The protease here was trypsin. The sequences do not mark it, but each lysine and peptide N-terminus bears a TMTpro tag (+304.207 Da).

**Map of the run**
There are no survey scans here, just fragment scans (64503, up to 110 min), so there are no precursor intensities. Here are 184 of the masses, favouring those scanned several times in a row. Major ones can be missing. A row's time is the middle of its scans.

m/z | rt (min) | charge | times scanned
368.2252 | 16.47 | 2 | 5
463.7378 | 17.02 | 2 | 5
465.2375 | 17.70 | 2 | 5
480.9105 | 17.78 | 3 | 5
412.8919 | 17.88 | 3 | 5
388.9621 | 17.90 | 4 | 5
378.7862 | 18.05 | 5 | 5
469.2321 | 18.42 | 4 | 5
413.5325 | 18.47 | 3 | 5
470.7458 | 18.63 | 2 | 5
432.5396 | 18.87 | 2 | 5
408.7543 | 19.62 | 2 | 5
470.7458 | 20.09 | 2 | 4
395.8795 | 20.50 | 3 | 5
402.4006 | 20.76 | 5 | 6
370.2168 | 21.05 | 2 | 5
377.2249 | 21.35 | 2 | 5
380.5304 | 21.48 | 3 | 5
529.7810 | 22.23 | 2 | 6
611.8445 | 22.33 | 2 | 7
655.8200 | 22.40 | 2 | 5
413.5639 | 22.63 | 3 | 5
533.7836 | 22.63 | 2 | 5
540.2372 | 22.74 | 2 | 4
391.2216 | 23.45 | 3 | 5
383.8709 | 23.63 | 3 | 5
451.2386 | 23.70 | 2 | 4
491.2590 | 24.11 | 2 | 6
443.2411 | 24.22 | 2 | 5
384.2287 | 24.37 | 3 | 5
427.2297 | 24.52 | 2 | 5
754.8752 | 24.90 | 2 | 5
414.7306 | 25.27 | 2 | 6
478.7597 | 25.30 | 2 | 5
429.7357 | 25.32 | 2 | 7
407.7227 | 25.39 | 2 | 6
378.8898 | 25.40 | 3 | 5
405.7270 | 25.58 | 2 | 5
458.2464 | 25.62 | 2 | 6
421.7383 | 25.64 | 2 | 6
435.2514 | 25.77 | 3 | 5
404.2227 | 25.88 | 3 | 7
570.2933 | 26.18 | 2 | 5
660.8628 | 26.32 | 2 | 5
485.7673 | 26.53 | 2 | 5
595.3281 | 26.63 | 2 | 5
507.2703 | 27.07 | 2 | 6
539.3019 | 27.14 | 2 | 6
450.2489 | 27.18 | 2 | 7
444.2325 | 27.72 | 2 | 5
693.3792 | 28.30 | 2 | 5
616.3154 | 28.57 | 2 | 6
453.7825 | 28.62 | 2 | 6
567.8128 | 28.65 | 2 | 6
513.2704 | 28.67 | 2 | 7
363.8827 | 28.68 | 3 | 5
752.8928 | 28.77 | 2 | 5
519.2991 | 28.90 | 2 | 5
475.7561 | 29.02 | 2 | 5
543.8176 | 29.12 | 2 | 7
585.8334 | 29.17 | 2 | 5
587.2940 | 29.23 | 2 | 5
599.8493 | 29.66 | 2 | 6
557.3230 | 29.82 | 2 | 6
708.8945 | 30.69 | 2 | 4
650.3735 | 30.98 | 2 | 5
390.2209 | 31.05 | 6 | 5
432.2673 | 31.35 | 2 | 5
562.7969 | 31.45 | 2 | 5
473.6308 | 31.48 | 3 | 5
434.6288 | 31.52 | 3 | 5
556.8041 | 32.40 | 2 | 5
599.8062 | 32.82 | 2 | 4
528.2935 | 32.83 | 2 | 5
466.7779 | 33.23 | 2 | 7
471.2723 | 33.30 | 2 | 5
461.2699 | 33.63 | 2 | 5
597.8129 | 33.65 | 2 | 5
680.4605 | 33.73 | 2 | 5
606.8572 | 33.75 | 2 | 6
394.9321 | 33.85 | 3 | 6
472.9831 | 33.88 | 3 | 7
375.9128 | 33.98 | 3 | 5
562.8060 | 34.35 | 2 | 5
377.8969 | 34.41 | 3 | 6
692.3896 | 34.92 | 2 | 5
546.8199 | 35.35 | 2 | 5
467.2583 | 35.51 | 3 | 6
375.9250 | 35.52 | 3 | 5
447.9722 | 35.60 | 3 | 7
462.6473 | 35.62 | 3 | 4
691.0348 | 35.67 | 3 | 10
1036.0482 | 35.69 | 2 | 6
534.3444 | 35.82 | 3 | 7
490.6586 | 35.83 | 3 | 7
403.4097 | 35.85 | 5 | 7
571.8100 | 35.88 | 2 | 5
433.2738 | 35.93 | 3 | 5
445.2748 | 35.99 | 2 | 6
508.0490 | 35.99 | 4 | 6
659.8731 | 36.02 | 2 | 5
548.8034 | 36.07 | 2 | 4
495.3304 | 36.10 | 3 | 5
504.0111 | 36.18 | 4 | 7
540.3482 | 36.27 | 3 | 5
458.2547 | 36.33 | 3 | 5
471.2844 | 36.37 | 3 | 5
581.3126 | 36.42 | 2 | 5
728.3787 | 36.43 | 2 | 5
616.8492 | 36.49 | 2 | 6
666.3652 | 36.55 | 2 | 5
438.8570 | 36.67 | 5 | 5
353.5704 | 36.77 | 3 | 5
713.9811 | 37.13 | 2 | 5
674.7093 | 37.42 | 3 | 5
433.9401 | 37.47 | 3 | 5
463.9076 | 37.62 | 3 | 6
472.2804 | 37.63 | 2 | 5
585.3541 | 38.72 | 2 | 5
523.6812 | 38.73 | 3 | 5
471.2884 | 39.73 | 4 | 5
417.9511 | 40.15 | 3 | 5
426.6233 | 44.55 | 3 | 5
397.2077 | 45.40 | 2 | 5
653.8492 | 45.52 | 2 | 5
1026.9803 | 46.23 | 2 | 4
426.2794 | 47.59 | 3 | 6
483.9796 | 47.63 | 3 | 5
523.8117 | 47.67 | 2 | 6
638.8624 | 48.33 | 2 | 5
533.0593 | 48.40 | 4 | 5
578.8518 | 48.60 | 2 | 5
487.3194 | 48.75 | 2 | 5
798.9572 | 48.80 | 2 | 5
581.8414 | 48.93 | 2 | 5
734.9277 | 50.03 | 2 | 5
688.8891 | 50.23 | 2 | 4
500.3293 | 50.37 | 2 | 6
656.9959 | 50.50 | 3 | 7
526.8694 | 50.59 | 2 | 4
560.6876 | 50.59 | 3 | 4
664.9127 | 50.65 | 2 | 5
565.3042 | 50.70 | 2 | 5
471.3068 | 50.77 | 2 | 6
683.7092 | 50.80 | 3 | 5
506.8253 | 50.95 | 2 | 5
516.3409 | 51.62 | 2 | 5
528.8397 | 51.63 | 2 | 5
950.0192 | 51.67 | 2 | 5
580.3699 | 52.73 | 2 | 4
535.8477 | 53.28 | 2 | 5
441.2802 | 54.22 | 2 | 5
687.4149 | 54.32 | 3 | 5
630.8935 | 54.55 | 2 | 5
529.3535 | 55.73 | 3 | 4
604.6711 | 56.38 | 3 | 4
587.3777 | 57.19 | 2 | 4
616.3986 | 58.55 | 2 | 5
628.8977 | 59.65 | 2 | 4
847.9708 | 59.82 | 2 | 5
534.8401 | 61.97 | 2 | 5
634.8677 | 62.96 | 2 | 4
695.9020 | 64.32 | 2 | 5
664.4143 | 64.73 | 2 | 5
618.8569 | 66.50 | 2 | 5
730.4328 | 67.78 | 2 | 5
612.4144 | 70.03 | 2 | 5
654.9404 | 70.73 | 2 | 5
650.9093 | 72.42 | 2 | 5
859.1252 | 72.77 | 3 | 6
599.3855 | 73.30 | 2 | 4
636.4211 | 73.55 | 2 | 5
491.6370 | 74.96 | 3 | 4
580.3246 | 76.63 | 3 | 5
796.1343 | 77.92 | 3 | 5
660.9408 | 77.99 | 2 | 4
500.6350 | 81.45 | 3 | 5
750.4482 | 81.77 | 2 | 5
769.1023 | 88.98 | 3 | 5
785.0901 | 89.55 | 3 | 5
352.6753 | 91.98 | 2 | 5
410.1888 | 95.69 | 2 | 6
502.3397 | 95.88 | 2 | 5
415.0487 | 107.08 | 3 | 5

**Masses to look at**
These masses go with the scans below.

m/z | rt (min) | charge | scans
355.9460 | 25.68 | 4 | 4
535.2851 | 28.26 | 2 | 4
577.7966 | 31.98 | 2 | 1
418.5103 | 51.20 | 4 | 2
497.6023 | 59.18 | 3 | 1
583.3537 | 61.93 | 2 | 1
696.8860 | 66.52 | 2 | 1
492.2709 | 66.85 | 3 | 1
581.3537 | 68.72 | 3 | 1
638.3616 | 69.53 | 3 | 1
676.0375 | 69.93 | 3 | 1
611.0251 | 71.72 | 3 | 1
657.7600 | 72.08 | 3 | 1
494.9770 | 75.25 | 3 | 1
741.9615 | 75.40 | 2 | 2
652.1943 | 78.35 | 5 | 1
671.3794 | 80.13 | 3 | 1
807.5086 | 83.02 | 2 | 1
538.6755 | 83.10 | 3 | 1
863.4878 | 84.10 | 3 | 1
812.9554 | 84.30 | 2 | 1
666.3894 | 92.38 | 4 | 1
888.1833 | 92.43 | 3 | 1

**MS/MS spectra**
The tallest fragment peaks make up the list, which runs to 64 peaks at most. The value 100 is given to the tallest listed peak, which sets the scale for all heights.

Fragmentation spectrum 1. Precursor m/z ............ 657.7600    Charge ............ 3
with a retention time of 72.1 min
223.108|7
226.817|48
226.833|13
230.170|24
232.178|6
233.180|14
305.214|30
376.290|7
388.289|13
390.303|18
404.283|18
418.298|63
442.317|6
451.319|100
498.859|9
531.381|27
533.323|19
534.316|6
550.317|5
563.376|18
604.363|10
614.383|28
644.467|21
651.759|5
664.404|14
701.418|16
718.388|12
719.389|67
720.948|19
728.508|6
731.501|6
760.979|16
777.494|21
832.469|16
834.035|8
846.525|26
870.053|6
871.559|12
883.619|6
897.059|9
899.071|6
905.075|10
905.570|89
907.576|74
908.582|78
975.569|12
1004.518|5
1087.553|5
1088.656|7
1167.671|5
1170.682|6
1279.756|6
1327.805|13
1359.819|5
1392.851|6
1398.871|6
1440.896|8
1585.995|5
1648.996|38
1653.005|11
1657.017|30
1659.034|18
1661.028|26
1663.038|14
Ions assigned: {"451.319": "y1", "418.298": "b1", "305.214": "intact tag", "531.381": "b2", "846.525": "b5", "777.494": "y8^2+", "644.467": "b3", "720.948": "y7^2+", "390.303": "a1", "563.376": "y4^2+", "760.979": "b8^2+", "664.404": "y6^2+", "1327.805": "y6", "975.569": "b6", "498.859": "y3^2+", "1440.896": "y7", "1088.656": "b7", "883.619": "y2", "442.317": "y2^2+", "731.501": "b4", "651.759": "parent-H2O^3+"}
Peptide call: IILSDELKK
Confidence in the match: 0.99

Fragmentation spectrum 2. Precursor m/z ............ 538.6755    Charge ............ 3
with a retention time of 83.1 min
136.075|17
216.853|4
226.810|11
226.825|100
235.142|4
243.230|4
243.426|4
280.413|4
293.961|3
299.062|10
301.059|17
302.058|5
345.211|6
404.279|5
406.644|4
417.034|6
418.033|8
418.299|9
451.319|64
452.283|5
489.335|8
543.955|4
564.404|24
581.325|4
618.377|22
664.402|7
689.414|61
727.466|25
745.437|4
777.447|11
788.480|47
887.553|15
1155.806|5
Ions assigned: {"451.319": "y1", "689.414": "b4", "788.480": "b5", "727.466": "y3", "564.404": "y2", "618.377": "b3", "136.075": "Imm-Y", "887.553": "b6", "418.299": "b1", "489.335": "b2"}
Peptide call: IAEAVVYLK
Confidence in the match: 0.99

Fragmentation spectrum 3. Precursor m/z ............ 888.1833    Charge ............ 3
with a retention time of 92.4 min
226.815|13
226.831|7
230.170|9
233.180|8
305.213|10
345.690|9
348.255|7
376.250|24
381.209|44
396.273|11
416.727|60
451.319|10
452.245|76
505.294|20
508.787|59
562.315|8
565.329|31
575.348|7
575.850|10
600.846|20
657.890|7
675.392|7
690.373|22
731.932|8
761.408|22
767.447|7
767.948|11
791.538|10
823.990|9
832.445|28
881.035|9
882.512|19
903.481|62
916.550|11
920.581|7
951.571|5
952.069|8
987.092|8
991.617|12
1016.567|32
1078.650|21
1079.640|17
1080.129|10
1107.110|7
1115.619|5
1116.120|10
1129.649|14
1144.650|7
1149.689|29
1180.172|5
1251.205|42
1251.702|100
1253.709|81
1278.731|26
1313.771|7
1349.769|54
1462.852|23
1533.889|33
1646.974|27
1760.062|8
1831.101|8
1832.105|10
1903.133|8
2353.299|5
Ions assigned: {"903.481": "b7", "1349.769": "y10", "1533.889": "y12", "1016.567": "b8", "1149.689": "y8", "832.445": "b6", "1646.974": "y13", "1278.731": "y9", "376.250": "b1", "1462.852": "y11", "690.373": "b4", "761.408": "b5", "1078.650": "y7", "505.294": "b2", "882.512": "parent-NH3^3+", "1129.649": "b9", "991.617": "y6", "396.273": "y4^2+", "767.948": "y12^2+ iso1", "1832.105": "y15 iso1", "791.538": "y4", "451.319": "y1", "575.850": "y8^2+ iso1", "305.213": "intact tag", "823.990": "y13^2+", "731.932": "y11^2+", "1760.062": "y14", "562.315": "b3", "1831.101": "y15", "987.092": "y17^2+", "952.069": "y16^2+ iso1", "1313.771": "b11", "348.255": "a1", "575.348": "y8^2+", "675.392": "y10^2+", "767.447": "y12^2+", "920.581": "y5", "951.571": "y16^2+"}
Peptide call: AEGQAAAILAIAEASAEALRK
Confidence in the match: 0.99

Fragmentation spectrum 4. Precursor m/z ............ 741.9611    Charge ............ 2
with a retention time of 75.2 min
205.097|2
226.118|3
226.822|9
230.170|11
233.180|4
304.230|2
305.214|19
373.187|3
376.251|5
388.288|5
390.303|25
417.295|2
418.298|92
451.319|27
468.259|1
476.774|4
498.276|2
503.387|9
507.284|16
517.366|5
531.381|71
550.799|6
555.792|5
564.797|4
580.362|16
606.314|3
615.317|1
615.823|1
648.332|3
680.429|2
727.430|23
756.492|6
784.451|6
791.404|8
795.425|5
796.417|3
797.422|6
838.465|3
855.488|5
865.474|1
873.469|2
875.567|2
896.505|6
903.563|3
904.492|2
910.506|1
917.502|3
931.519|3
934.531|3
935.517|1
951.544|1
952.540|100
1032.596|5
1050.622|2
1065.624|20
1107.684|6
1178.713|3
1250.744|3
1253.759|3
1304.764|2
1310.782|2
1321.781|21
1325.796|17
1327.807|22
Ions assigned: {"952.540": "y5", "418.298": "b1", "531.381": "b2", "451.319": "y1", "390.303": "a1", "727.430": "y3", "1065.624": "y6", "305.214": "intact tag", "580.362": "y2", "503.387": "a2", "756.492": "b4", "1032.596": "b6", "855.488": "y4", "476.774": "y5^2+", "226.118": "internal PQ", "838.465": "y4-NH3", "373.187": "internal PQF", "903.563": "b5", "934.531": "y5-H2O", "875.567": "a5", "468.259": "y5-NH3^2+", "935.517": "y5-NH3"}
Peptide call: IIPQFEK
Confidence in the match: 0.99

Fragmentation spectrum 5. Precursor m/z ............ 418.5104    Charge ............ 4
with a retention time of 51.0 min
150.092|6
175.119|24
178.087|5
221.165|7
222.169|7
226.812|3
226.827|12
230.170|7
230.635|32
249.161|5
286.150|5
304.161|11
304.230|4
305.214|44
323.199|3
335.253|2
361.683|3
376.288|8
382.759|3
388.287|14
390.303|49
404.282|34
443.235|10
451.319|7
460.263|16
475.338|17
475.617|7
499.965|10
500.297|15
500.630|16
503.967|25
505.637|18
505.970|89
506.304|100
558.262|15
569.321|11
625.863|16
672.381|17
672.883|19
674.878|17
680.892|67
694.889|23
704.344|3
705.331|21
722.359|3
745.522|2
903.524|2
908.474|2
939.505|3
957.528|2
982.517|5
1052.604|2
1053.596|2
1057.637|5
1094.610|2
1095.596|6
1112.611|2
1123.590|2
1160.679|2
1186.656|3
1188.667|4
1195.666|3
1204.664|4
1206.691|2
Ions assigned: {"305.214": "intact tag", "404.282": "b1", "230.635": "y3^2+", "175.119": "y1", "705.331": "y5-NH3", "475.338": "b3^2+", "460.263": "y3", "625.863": "y7-NH3^2+", "558.262": "y4-NH3", "569.321": "y6-NH3^2+", "304.161": "y2", "443.235": "y3-NH3", "376.288": "a1", "286.150": "y2-H2O", "722.359": "y5", "704.344": "y5-H2O", "361.683": "y5^2+"}
Peptide call: VLKFDRER
Confidence in the match: 0.99

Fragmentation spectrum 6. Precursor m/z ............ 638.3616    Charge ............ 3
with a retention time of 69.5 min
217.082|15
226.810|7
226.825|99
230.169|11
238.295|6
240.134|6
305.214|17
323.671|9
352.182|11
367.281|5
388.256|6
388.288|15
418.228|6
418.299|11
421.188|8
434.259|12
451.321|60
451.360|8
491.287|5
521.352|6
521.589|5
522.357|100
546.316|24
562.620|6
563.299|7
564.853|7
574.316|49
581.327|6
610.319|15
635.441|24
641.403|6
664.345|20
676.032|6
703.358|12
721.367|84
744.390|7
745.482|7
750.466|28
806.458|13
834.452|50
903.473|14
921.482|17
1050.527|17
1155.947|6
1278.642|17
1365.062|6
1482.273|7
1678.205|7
Ions assigned: {"522.357": "y2", "721.367": "b4", "451.321": "y1", "834.452": "b5", "750.466": "y4", "635.441": "y3", "664.345": "b3", "305.214": "intact tag", "1050.527": "b7", "921.482": "b6", "1278.642": "b9", "217.082": "internal SE", "903.473": "b6-H2O", "806.458": "a5", "703.358": "b4-H2O", "434.259": "b1", "563.299": "b2"}
Peptide call: EETGISELDIAK
Confidence in the match: 0.99

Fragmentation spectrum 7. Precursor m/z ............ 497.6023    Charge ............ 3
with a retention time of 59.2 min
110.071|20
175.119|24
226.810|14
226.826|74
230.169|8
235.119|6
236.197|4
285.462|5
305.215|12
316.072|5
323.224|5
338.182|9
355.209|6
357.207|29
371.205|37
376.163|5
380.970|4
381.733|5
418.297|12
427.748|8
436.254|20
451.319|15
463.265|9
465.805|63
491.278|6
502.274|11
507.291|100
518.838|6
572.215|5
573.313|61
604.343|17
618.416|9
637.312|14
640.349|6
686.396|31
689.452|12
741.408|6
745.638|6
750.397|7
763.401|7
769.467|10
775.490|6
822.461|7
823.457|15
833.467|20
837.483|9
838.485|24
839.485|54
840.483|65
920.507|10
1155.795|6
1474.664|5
Ions assigned: {"507.291": "b2", "573.313": "y5-CH4SO", "371.205": "b4^2+", "686.396": "y6-CH4SO", "175.119": "y1", "436.254": "b1", "110.071": "Imm-H", "604.343": "b3", "823.457": "y7-CH4SO", "637.312": "y5", "305.215": "intact tag", "502.274": "y4-CH4SO", "920.507": "y8-CH4SO", "463.265": "b6^2+", "427.748": "b5^2+", "750.397": "y6", "355.209": "y3-CH4SO", "741.408": "b4"}
Peptide call: MAPHIAFPM[Oxidation]R
Confidence in the match: 0.99

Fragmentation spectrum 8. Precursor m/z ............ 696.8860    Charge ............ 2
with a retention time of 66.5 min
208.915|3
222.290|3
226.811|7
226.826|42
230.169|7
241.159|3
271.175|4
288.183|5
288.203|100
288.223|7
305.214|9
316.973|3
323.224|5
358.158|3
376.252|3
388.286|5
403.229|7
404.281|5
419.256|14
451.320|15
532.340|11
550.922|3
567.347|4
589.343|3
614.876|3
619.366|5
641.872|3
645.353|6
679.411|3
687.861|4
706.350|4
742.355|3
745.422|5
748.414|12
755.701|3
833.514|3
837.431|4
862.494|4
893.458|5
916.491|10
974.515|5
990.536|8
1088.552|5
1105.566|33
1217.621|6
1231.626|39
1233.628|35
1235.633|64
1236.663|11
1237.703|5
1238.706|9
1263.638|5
Ions assigned: {"288.203": "y2", "1105.566": "b7", "419.256": "b1", "748.414": "b4", "532.340": "b2", "305.214": "intact tag", "990.536": "b6", "403.229": "y3", "645.353": "y5", "619.366": "b3", "974.515": "y8", "271.175": "y2-NH3", "358.158": "internal LED"}
Peptide call: NLSELEDIR
Confidence in the match: 0.99

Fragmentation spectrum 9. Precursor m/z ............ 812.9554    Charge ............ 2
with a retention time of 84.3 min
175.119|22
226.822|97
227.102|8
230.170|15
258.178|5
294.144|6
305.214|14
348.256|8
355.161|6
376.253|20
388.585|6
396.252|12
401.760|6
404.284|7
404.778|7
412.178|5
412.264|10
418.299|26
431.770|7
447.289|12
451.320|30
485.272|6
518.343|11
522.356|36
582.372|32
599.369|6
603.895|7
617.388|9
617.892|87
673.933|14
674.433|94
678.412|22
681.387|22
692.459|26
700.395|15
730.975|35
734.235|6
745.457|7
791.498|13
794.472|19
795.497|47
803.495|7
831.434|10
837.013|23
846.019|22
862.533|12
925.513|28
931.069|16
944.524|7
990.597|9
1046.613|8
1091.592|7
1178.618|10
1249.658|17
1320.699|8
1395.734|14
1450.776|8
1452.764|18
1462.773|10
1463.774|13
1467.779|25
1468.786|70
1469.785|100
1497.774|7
Ions assigned: {"925.513": "b6", "681.387": "b4", "175.119": "y1", "376.253": "b1", "794.472": "b5", "1249.658": "y11", "700.395": "y6", "305.214": "intact tag", "447.289": "b2", "831.434": "y7", "1178.618": "y10", "1450.776": "b11", "348.256": "a1", "944.524": "y8", "1091.592": "y9"}
Peptide call: AASFIMPSIIDR
Confidence in the match: 0.99

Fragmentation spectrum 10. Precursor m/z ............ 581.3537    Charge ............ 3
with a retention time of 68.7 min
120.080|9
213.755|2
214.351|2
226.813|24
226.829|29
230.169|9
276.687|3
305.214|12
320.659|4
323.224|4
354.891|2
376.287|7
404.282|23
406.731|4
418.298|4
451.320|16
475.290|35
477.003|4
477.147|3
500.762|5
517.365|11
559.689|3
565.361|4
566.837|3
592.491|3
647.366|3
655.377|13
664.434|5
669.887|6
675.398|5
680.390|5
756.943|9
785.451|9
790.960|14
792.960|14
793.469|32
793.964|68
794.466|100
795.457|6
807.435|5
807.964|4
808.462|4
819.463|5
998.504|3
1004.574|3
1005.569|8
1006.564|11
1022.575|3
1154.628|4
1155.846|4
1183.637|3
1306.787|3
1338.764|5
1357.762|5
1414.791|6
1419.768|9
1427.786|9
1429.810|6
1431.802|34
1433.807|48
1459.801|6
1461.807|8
Ions assigned: {"475.290": "y5^2+", "793.469": "b4", "404.282": "b1", "451.320": "y1", "305.214": "intact tag", "517.365": "b2", "120.080": "Imm-F", "376.287": "a1", "669.887": "y8^2+", "1338.764": "y8", "664.434": "b3", "680.390": "y3", "819.463": "y4-NH3", "565.361": "y2"}
Peptide call: VIFEIRDNK
Confidence in the match: 0.99

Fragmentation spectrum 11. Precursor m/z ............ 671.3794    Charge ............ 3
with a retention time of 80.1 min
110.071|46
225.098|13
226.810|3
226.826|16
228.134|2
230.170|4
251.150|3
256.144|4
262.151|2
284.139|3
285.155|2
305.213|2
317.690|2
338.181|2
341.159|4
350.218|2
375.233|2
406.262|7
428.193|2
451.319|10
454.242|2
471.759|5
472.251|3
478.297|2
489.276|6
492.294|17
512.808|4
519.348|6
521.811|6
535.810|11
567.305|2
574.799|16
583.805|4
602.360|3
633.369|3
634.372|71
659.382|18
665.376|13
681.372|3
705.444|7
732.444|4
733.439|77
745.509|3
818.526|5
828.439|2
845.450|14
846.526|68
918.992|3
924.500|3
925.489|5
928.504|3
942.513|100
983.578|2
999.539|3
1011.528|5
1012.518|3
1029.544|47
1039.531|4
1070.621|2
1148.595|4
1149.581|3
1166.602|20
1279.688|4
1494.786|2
Ions assigned: {"942.513": "y8", "733.439": "b4", "634.372": "b3", "846.526": "b5", "1029.544": "y9", "110.071": "Imm-H", "1166.602": "y10", "659.382": "y6", "492.294": "b6^2+", "574.799": "y10-H2O^2+", "665.376": "parent-H2O^3+", "225.098": "internal HS", "535.810": "b7^2+", "406.262": "b1", "705.444": "a4", "519.348": "b2", "489.276": "y4", "1011.528": "y9-H2O", "471.759": "y8^2+", "818.526": "a5", "925.489": "y8-NH3", "583.805": "y10^2+", "1148.595": "y10-H2O", "341.159": "internal PWG", "256.144": "internal PW-CO", "1279.688": "y11", "472.251": "y4-NH3", "251.150": "internal IH", "602.360": "y5", "1149.581": "y10-NH3", "924.500": "y8-H2O", "284.139": "internal PW", "681.372": "y12-NH3^2+", "1012.518": "y9-NH3", "428.193": "internal SPWG", "1070.621": "b7", "375.233": "y3", "285.155": "internal GIN", "228.134": "internal IN", "828.439": "y7-NH3", "338.181": "internal IHS", "983.578": "b6", "454.242": "internal PWGI", "350.218": "internal VIH", "262.151": "y2", "305.213": "intact tag"}
Peptide call: TIDVIHSPWGINLSR
Confidence in the match: 0.80
Other possibilities: TIDVLHSPWGINLSR [0.20]
The sequence fits with Ile and with Leu.

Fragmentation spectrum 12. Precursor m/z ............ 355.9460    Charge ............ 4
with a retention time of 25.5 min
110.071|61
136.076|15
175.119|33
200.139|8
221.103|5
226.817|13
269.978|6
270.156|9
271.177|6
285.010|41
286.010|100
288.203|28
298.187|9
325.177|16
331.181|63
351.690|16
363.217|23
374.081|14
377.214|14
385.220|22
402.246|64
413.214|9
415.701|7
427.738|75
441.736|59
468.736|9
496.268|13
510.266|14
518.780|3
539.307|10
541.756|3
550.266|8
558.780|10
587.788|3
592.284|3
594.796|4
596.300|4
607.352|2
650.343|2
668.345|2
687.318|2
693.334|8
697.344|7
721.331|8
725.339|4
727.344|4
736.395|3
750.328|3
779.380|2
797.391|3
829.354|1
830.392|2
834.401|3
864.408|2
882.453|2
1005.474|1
Ions assigned: {"402.246": "y3", "110.071": "Imm-H", "441.736": "b4^2+", "175.119": "y1", "288.203": "y2", "385.220": "y3-NH3", "351.690": "parent-NH3^4+", "136.076": "Imm-Y", "377.214": "b3^2+", "510.266": "b5^2+", "539.307": "y4", "468.736": "y7-NH3^2+", "270.156": "y4^2+", "271.177": "y2-NH3", "736.395": "b3-NH3", "797.391": "y6", "607.352": "b2-NH3", "779.380": "y6-H2O", "668.345": "y5", "650.343": "y5-H2O"}
Peptide call: YREEHNLR
Confidence in the match: 0.99

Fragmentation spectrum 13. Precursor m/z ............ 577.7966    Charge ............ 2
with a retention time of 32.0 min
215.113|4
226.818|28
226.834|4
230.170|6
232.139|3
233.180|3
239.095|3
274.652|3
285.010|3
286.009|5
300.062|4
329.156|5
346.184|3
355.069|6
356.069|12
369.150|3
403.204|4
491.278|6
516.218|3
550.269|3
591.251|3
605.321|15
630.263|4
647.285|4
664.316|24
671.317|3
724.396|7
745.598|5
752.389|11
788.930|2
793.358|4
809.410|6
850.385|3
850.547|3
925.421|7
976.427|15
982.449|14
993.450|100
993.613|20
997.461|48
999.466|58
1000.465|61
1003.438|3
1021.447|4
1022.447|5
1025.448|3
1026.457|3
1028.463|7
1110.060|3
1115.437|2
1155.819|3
Ions assigned: {"664.316": "y7", "605.321": "b4", "752.389": "b5", "724.396": "a5", "491.278": "b2", "809.410": "b6", "329.156": "y3-NH3", "793.358": "y8", "647.285": "y7-NH3", "403.204": "y4", "215.113": "y2-NH3", "232.139": "y2", "550.269": "y5", "346.184": "y3"}
Peptide call: GEGGFGNGR
Confidence in the match: 0.99

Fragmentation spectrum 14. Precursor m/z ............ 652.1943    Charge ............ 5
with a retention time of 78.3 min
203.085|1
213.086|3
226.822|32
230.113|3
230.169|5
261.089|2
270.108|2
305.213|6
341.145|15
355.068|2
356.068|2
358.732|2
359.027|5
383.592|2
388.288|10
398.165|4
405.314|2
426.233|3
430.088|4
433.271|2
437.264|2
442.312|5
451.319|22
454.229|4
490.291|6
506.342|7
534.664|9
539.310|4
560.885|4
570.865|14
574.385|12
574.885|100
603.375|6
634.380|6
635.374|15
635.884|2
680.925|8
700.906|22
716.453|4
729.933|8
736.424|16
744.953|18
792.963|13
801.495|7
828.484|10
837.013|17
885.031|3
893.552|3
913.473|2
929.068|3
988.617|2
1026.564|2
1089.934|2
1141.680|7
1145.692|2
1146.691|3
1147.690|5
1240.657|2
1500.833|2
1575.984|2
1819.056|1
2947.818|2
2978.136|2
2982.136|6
Ions assigned: {"574.885": "b5^2+", "700.906": "y6^2+", "451.319": "y1", "744.953": "b8^2+", "837.013": "b10^2+", "736.424": "y7^2+", "341.145": "internal PDQ", "570.865": "y4^2+", "792.963": "y8^2+", "828.484": "y9^2+", "680.925": "b7^2+", "801.495": "b9^2+", "506.342": "y3^2+", "603.375": "b3", "490.291": "b2", "305.213": "intact tag", "442.312": "y2^2+", "716.453": "b4", "454.229": "internal PDQL", "929.068": "b12^2+", "893.552": "b11^2+", "213.086": "internal PD", "885.031": "y10^2+", "261.089": "internal ME", "433.271": "b1", "203.085": "internal AM"}
Peptide call: QGLLKPDQLALAMEEQKK
Confidence in the match: 0.99

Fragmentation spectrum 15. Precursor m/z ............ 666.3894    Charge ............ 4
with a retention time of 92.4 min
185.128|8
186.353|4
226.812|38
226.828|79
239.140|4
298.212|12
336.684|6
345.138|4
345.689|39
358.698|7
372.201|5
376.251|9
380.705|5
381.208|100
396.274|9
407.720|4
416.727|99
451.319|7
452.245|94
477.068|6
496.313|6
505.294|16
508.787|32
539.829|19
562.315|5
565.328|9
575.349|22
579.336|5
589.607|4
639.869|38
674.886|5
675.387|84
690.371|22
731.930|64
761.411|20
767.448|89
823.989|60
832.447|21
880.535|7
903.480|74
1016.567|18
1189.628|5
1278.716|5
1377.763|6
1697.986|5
The same neutral mass as scan 3, in a different charge state and at about the same time. The peaks in common include that scan's b8, y1, y4^2+, y8^2+, y10^2+, y11^2+, y12^2+ and y13^2+.
Ions assigned: {"767.448": "y12^2+", "675.387": "y10^2+", "903.480": "b7", "731.930": "y11^2+", "823.989": "y13^2+", "639.869": "y9^2+", "690.371": "b4", "575.349": "y8^2+", "832.447": "b6", "761.411": "b5", "539.829": "y7^2+", "1016.567": "b8", "505.294": "b2", "298.212": "internal AIL", "396.274": "y4^2+", "376.251": "b1", "185.128": "internal AI", "880.535": "y14^2+", "451.319": "y1", "496.313": "y6^2+", "562.315": "b3"}
Peptide call: AEGQAAAILAIAEASAEALRK
Confidence in the match: 0.99

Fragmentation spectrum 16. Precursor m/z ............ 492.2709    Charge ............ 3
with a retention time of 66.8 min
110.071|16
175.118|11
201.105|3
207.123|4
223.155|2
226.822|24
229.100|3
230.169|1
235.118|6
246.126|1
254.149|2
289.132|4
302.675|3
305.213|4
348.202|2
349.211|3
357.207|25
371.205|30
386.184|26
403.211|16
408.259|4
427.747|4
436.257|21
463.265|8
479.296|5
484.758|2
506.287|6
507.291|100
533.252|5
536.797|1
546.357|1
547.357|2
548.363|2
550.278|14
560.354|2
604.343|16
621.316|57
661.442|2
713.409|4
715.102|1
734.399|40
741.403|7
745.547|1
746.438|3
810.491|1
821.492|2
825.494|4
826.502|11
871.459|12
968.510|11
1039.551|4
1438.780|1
Compared with scan 7, this peptide measures about 15.99 Da lighter. Shared peaks include that scan's b1, b2, b3, b4, b4^2+, b5^2+, b6^2+ and y1. Shifted by that mass: that scan's y5 to 621.316, y6 to 734.399.
Ions assigned: {"507.291": "b2", "621.316": "y5", "734.399": "y6", "371.205": "b4^2+", "386.184": "y3-NH3", "436.257": "b1", "604.343": "b3", "110.071": "Imm-H", "403.211": "y3", "550.278": "y4", "871.459": "y7", "175.118": "y1", "968.510": "y8", "463.265": "b6^2+", "741.403": "b4", "235.118": "internal PH", "533.252": "y4-NH3", "479.296": "a2", "427.747": "b5^2+", "305.213": "intact tag", "207.123": "internal PH-CO", "408.259": "a1", "713.409": "a4", "1039.551": "y9", "289.132": "y2-NH3", "229.100": "internal PM", "201.105": "internal PM-CO", "484.758": "y8^2+", "348.202": "internal PHI", "536.797": "b7^2+"}
Peptide call: MAPHIAFPMR
Confidence in the match: 0.99

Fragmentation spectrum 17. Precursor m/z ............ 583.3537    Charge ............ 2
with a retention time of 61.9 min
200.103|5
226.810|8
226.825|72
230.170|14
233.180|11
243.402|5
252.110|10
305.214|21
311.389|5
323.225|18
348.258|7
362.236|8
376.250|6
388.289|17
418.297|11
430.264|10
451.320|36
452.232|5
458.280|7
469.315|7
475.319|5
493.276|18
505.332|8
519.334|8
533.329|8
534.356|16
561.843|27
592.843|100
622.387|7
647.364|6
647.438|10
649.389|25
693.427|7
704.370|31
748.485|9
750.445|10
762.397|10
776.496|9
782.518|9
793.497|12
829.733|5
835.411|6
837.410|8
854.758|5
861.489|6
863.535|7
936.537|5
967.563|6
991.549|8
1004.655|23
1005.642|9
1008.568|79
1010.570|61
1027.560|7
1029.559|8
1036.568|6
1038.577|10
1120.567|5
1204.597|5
Ions assigned: {"305.214": "intact tag", "750.445": "b5", "693.427": "b4", "622.387": "b3", "863.535": "b6", "348.258": "a1", "376.250": "b1", "475.319": "b2"}
Peptide call: AVFAGLQR
Confidence in the match: 0.90

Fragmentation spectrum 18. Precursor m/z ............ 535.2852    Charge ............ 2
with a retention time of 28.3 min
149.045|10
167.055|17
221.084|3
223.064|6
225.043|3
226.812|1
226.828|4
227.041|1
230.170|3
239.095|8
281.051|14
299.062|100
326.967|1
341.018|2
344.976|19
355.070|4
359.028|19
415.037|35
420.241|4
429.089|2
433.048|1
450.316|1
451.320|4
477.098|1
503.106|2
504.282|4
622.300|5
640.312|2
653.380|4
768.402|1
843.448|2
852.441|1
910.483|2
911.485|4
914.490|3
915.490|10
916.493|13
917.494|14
Ions assigned: -
Peptide call: no peptide assigned

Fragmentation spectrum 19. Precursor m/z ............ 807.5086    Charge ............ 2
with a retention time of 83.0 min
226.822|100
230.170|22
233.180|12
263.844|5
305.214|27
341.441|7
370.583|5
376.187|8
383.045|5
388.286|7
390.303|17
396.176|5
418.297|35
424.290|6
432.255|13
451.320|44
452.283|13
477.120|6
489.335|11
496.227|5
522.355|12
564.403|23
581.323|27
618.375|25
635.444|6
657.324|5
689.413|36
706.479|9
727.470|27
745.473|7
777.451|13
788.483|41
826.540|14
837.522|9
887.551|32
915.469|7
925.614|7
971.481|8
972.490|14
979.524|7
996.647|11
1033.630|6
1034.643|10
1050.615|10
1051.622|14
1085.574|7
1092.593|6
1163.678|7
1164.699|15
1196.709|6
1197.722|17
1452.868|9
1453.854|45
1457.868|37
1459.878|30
The same neutral mass as scan 2, in a different charge state and at about the same time. The peaks in common include scan 2's b2, b3, b4, b5, b6, y1, y2 and y3.
Ions assigned: {"451.320": "y1", "788.483": "b5", "689.413": "b4", "418.297": "b1", "887.551": "b6", "727.470": "y3", "305.214": "intact tag", "618.375": "b3", "564.403": "y2", "390.303": "a1", "826.540": "y4", "489.335": "b2", "996.647": "y6", "1050.615": "b7", "925.614": "y5", "1196.709": "y8"}
Peptide call: IAEAVVYLK
Confidence in the match: 0.99
Probable co-eluting peptide: FEPVMALAK (2+), giving y2 522.355, b2 581.323, y3 635.444, y4 706.479, b4 777.451, y5 837.522, b6 979.524

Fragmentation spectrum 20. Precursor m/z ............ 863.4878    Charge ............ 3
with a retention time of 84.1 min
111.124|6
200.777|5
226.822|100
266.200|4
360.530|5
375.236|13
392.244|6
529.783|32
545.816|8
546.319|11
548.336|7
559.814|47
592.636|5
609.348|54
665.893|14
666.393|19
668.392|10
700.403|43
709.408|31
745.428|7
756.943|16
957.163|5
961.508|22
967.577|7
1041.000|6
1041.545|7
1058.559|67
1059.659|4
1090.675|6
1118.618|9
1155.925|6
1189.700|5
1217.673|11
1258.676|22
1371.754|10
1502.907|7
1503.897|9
Ions assigned: {"1058.559": "y9", "609.348": "b9^2+", "559.814": "b8^2+", "700.403": "b11-H2O^2+", "529.783": "y9^2+", "709.408": "b11^2+", "961.508": "y8", "1258.676": "y11", "666.393": "b10^2+ iso1", "756.943": "b12-H2O^2+", "665.893": "b10^2+", "375.236": "y3", "1371.754": "y12", "1118.618": "b8"}
Peptide call: RNSGLASQVISLPPFQVDLSR
Confidence in the match: 0.70
Other possibilities: RNSGLASQVISIPPFQVDLSR [0.20]
The sequence fits with Ile and with Leu.

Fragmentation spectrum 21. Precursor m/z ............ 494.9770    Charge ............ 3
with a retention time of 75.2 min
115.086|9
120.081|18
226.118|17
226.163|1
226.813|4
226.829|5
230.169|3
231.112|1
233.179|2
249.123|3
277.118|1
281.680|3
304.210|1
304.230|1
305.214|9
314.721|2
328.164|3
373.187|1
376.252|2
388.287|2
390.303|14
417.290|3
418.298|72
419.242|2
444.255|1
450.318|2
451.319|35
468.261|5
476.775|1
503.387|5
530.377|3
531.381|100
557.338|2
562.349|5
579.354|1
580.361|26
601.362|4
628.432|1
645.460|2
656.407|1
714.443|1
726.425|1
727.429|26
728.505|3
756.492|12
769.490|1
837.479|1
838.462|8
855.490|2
Same neutral mass as scan 4, at another charge and at about the same time. Recurring here: that scan's b1, b2, b4, y1, y2, y3, y4 and y5^2+.
Ions assigned: {"531.381": "b2", "418.298": "b1", "451.319": "y1", "580.361": "y2", "727.429": "y3", "120.081": "Imm-F", "226.118": "internal PQ", "390.303": "a1", "756.492": "b4", "305.214": "intact tag", "838.462": "y4-NH3", "562.349": "y2-H2O", "468.261": "y5-NH3^2+", "503.387": "a2", "281.680": "y2-H2O^2+", "249.123": "internal FE-CO", "855.490": "y4", "419.242": "y4-H2O^2+", "476.775": "y5^2+", "373.187": "internal PQF", "837.479": "y4-H2O", "628.432": "b3", "277.118": "internal FE", "226.163": "y1^2+"}
Peptide call: IIPQFEK
Confidence in the match: 0.99

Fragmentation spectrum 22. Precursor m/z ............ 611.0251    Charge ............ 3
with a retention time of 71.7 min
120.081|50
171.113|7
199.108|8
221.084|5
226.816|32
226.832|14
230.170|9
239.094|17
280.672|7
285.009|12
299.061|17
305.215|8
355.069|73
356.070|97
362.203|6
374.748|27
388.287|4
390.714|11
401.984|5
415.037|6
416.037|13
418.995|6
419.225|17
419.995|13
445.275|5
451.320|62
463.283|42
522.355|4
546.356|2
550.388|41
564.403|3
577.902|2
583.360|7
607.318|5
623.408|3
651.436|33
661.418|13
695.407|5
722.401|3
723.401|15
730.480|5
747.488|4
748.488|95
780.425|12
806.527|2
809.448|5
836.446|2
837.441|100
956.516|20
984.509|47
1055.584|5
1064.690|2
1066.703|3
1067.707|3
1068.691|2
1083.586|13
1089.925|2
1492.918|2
Ions assigned: {"837.441": "b6", "748.488": "y4", "451.320": "y1", "120.081": "Imm-F", "984.509": "b7", "463.283": "b2", "550.388": "y2", "651.436": "y3", "374.748": "y4^2+", "956.516": "a7", "723.401": "b4", "1083.586": "b8", "780.425": "b5", "199.108": "internal TP", "305.215": "intact tag", "171.113": "internal TP-CO", "730.480": "y4-H2O", "695.407": "a4", "445.275": "b2-H2O", "1055.584": "a8", "809.448": "a6"}
Peptide call: GTPYGGFVPTVK
Confidence in the match: 0.99

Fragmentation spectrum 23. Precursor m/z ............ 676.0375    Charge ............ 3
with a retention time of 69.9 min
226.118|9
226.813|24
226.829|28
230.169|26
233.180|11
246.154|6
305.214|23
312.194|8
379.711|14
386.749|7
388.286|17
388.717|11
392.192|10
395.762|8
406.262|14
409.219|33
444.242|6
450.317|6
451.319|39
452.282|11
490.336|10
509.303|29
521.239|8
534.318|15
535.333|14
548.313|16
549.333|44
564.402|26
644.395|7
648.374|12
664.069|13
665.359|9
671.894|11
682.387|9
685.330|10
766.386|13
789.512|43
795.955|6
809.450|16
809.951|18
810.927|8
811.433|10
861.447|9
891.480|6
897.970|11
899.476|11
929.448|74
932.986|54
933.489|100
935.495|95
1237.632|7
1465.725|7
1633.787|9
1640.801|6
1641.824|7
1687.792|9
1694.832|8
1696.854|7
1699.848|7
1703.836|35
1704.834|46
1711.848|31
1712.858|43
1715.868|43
Ions assigned: {"929.448": "y7", "549.333": "b4^2+", "409.219": "y3", "305.214": "intact tag", "809.951": "b8^2+ iso1", "809.450": "b8^2+", "534.318": "b2", "406.262": "b1", "392.192": "y3-NH3", "685.330": "y5", "811.433": "y10^2+ iso1", "665.359": "b3", "521.239": "y4-NH3", "810.927": "y10^2+", "246.154": "y2"}
Peptide call: TQMKPFFEYAR
Confidence in the match: 0.99

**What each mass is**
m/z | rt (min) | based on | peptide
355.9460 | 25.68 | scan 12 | YREEHNLR
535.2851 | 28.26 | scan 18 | no label
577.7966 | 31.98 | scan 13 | GEGGFGNGR
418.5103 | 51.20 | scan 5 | VLKFDRER
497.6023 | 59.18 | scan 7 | MAPHIAFPM[Oxidation]R
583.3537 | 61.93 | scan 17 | AVFAGLQR
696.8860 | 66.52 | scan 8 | NLSELEDIR
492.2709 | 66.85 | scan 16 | MAPHIAFPMR
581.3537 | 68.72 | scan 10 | VIFEIRDNK
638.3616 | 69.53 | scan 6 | EETGISELDIAK
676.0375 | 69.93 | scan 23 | TQMKPFFEYAR
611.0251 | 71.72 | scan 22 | GTPYGGFVPTVK
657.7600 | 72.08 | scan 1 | IILSDELKK
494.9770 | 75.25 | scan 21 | IIPQFEK
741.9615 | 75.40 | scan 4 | IIPQFEK
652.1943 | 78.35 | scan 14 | QGLLKPDQLALAMEEQKK
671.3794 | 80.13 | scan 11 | TIDVIHSPWGINLSR (I or L uncertain)
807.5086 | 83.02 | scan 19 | IAEAVVYLK
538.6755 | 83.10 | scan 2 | IAEAVVYLK
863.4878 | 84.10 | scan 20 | RNSGLASQVISLPPFQVDLSR (I or L uncertain)
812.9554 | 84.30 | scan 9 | AASFIMPSIIDR
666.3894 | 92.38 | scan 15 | AEGQAAAILAIAEASAEALRK
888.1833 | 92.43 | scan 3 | AEGQAAAILAIAEASAEALRK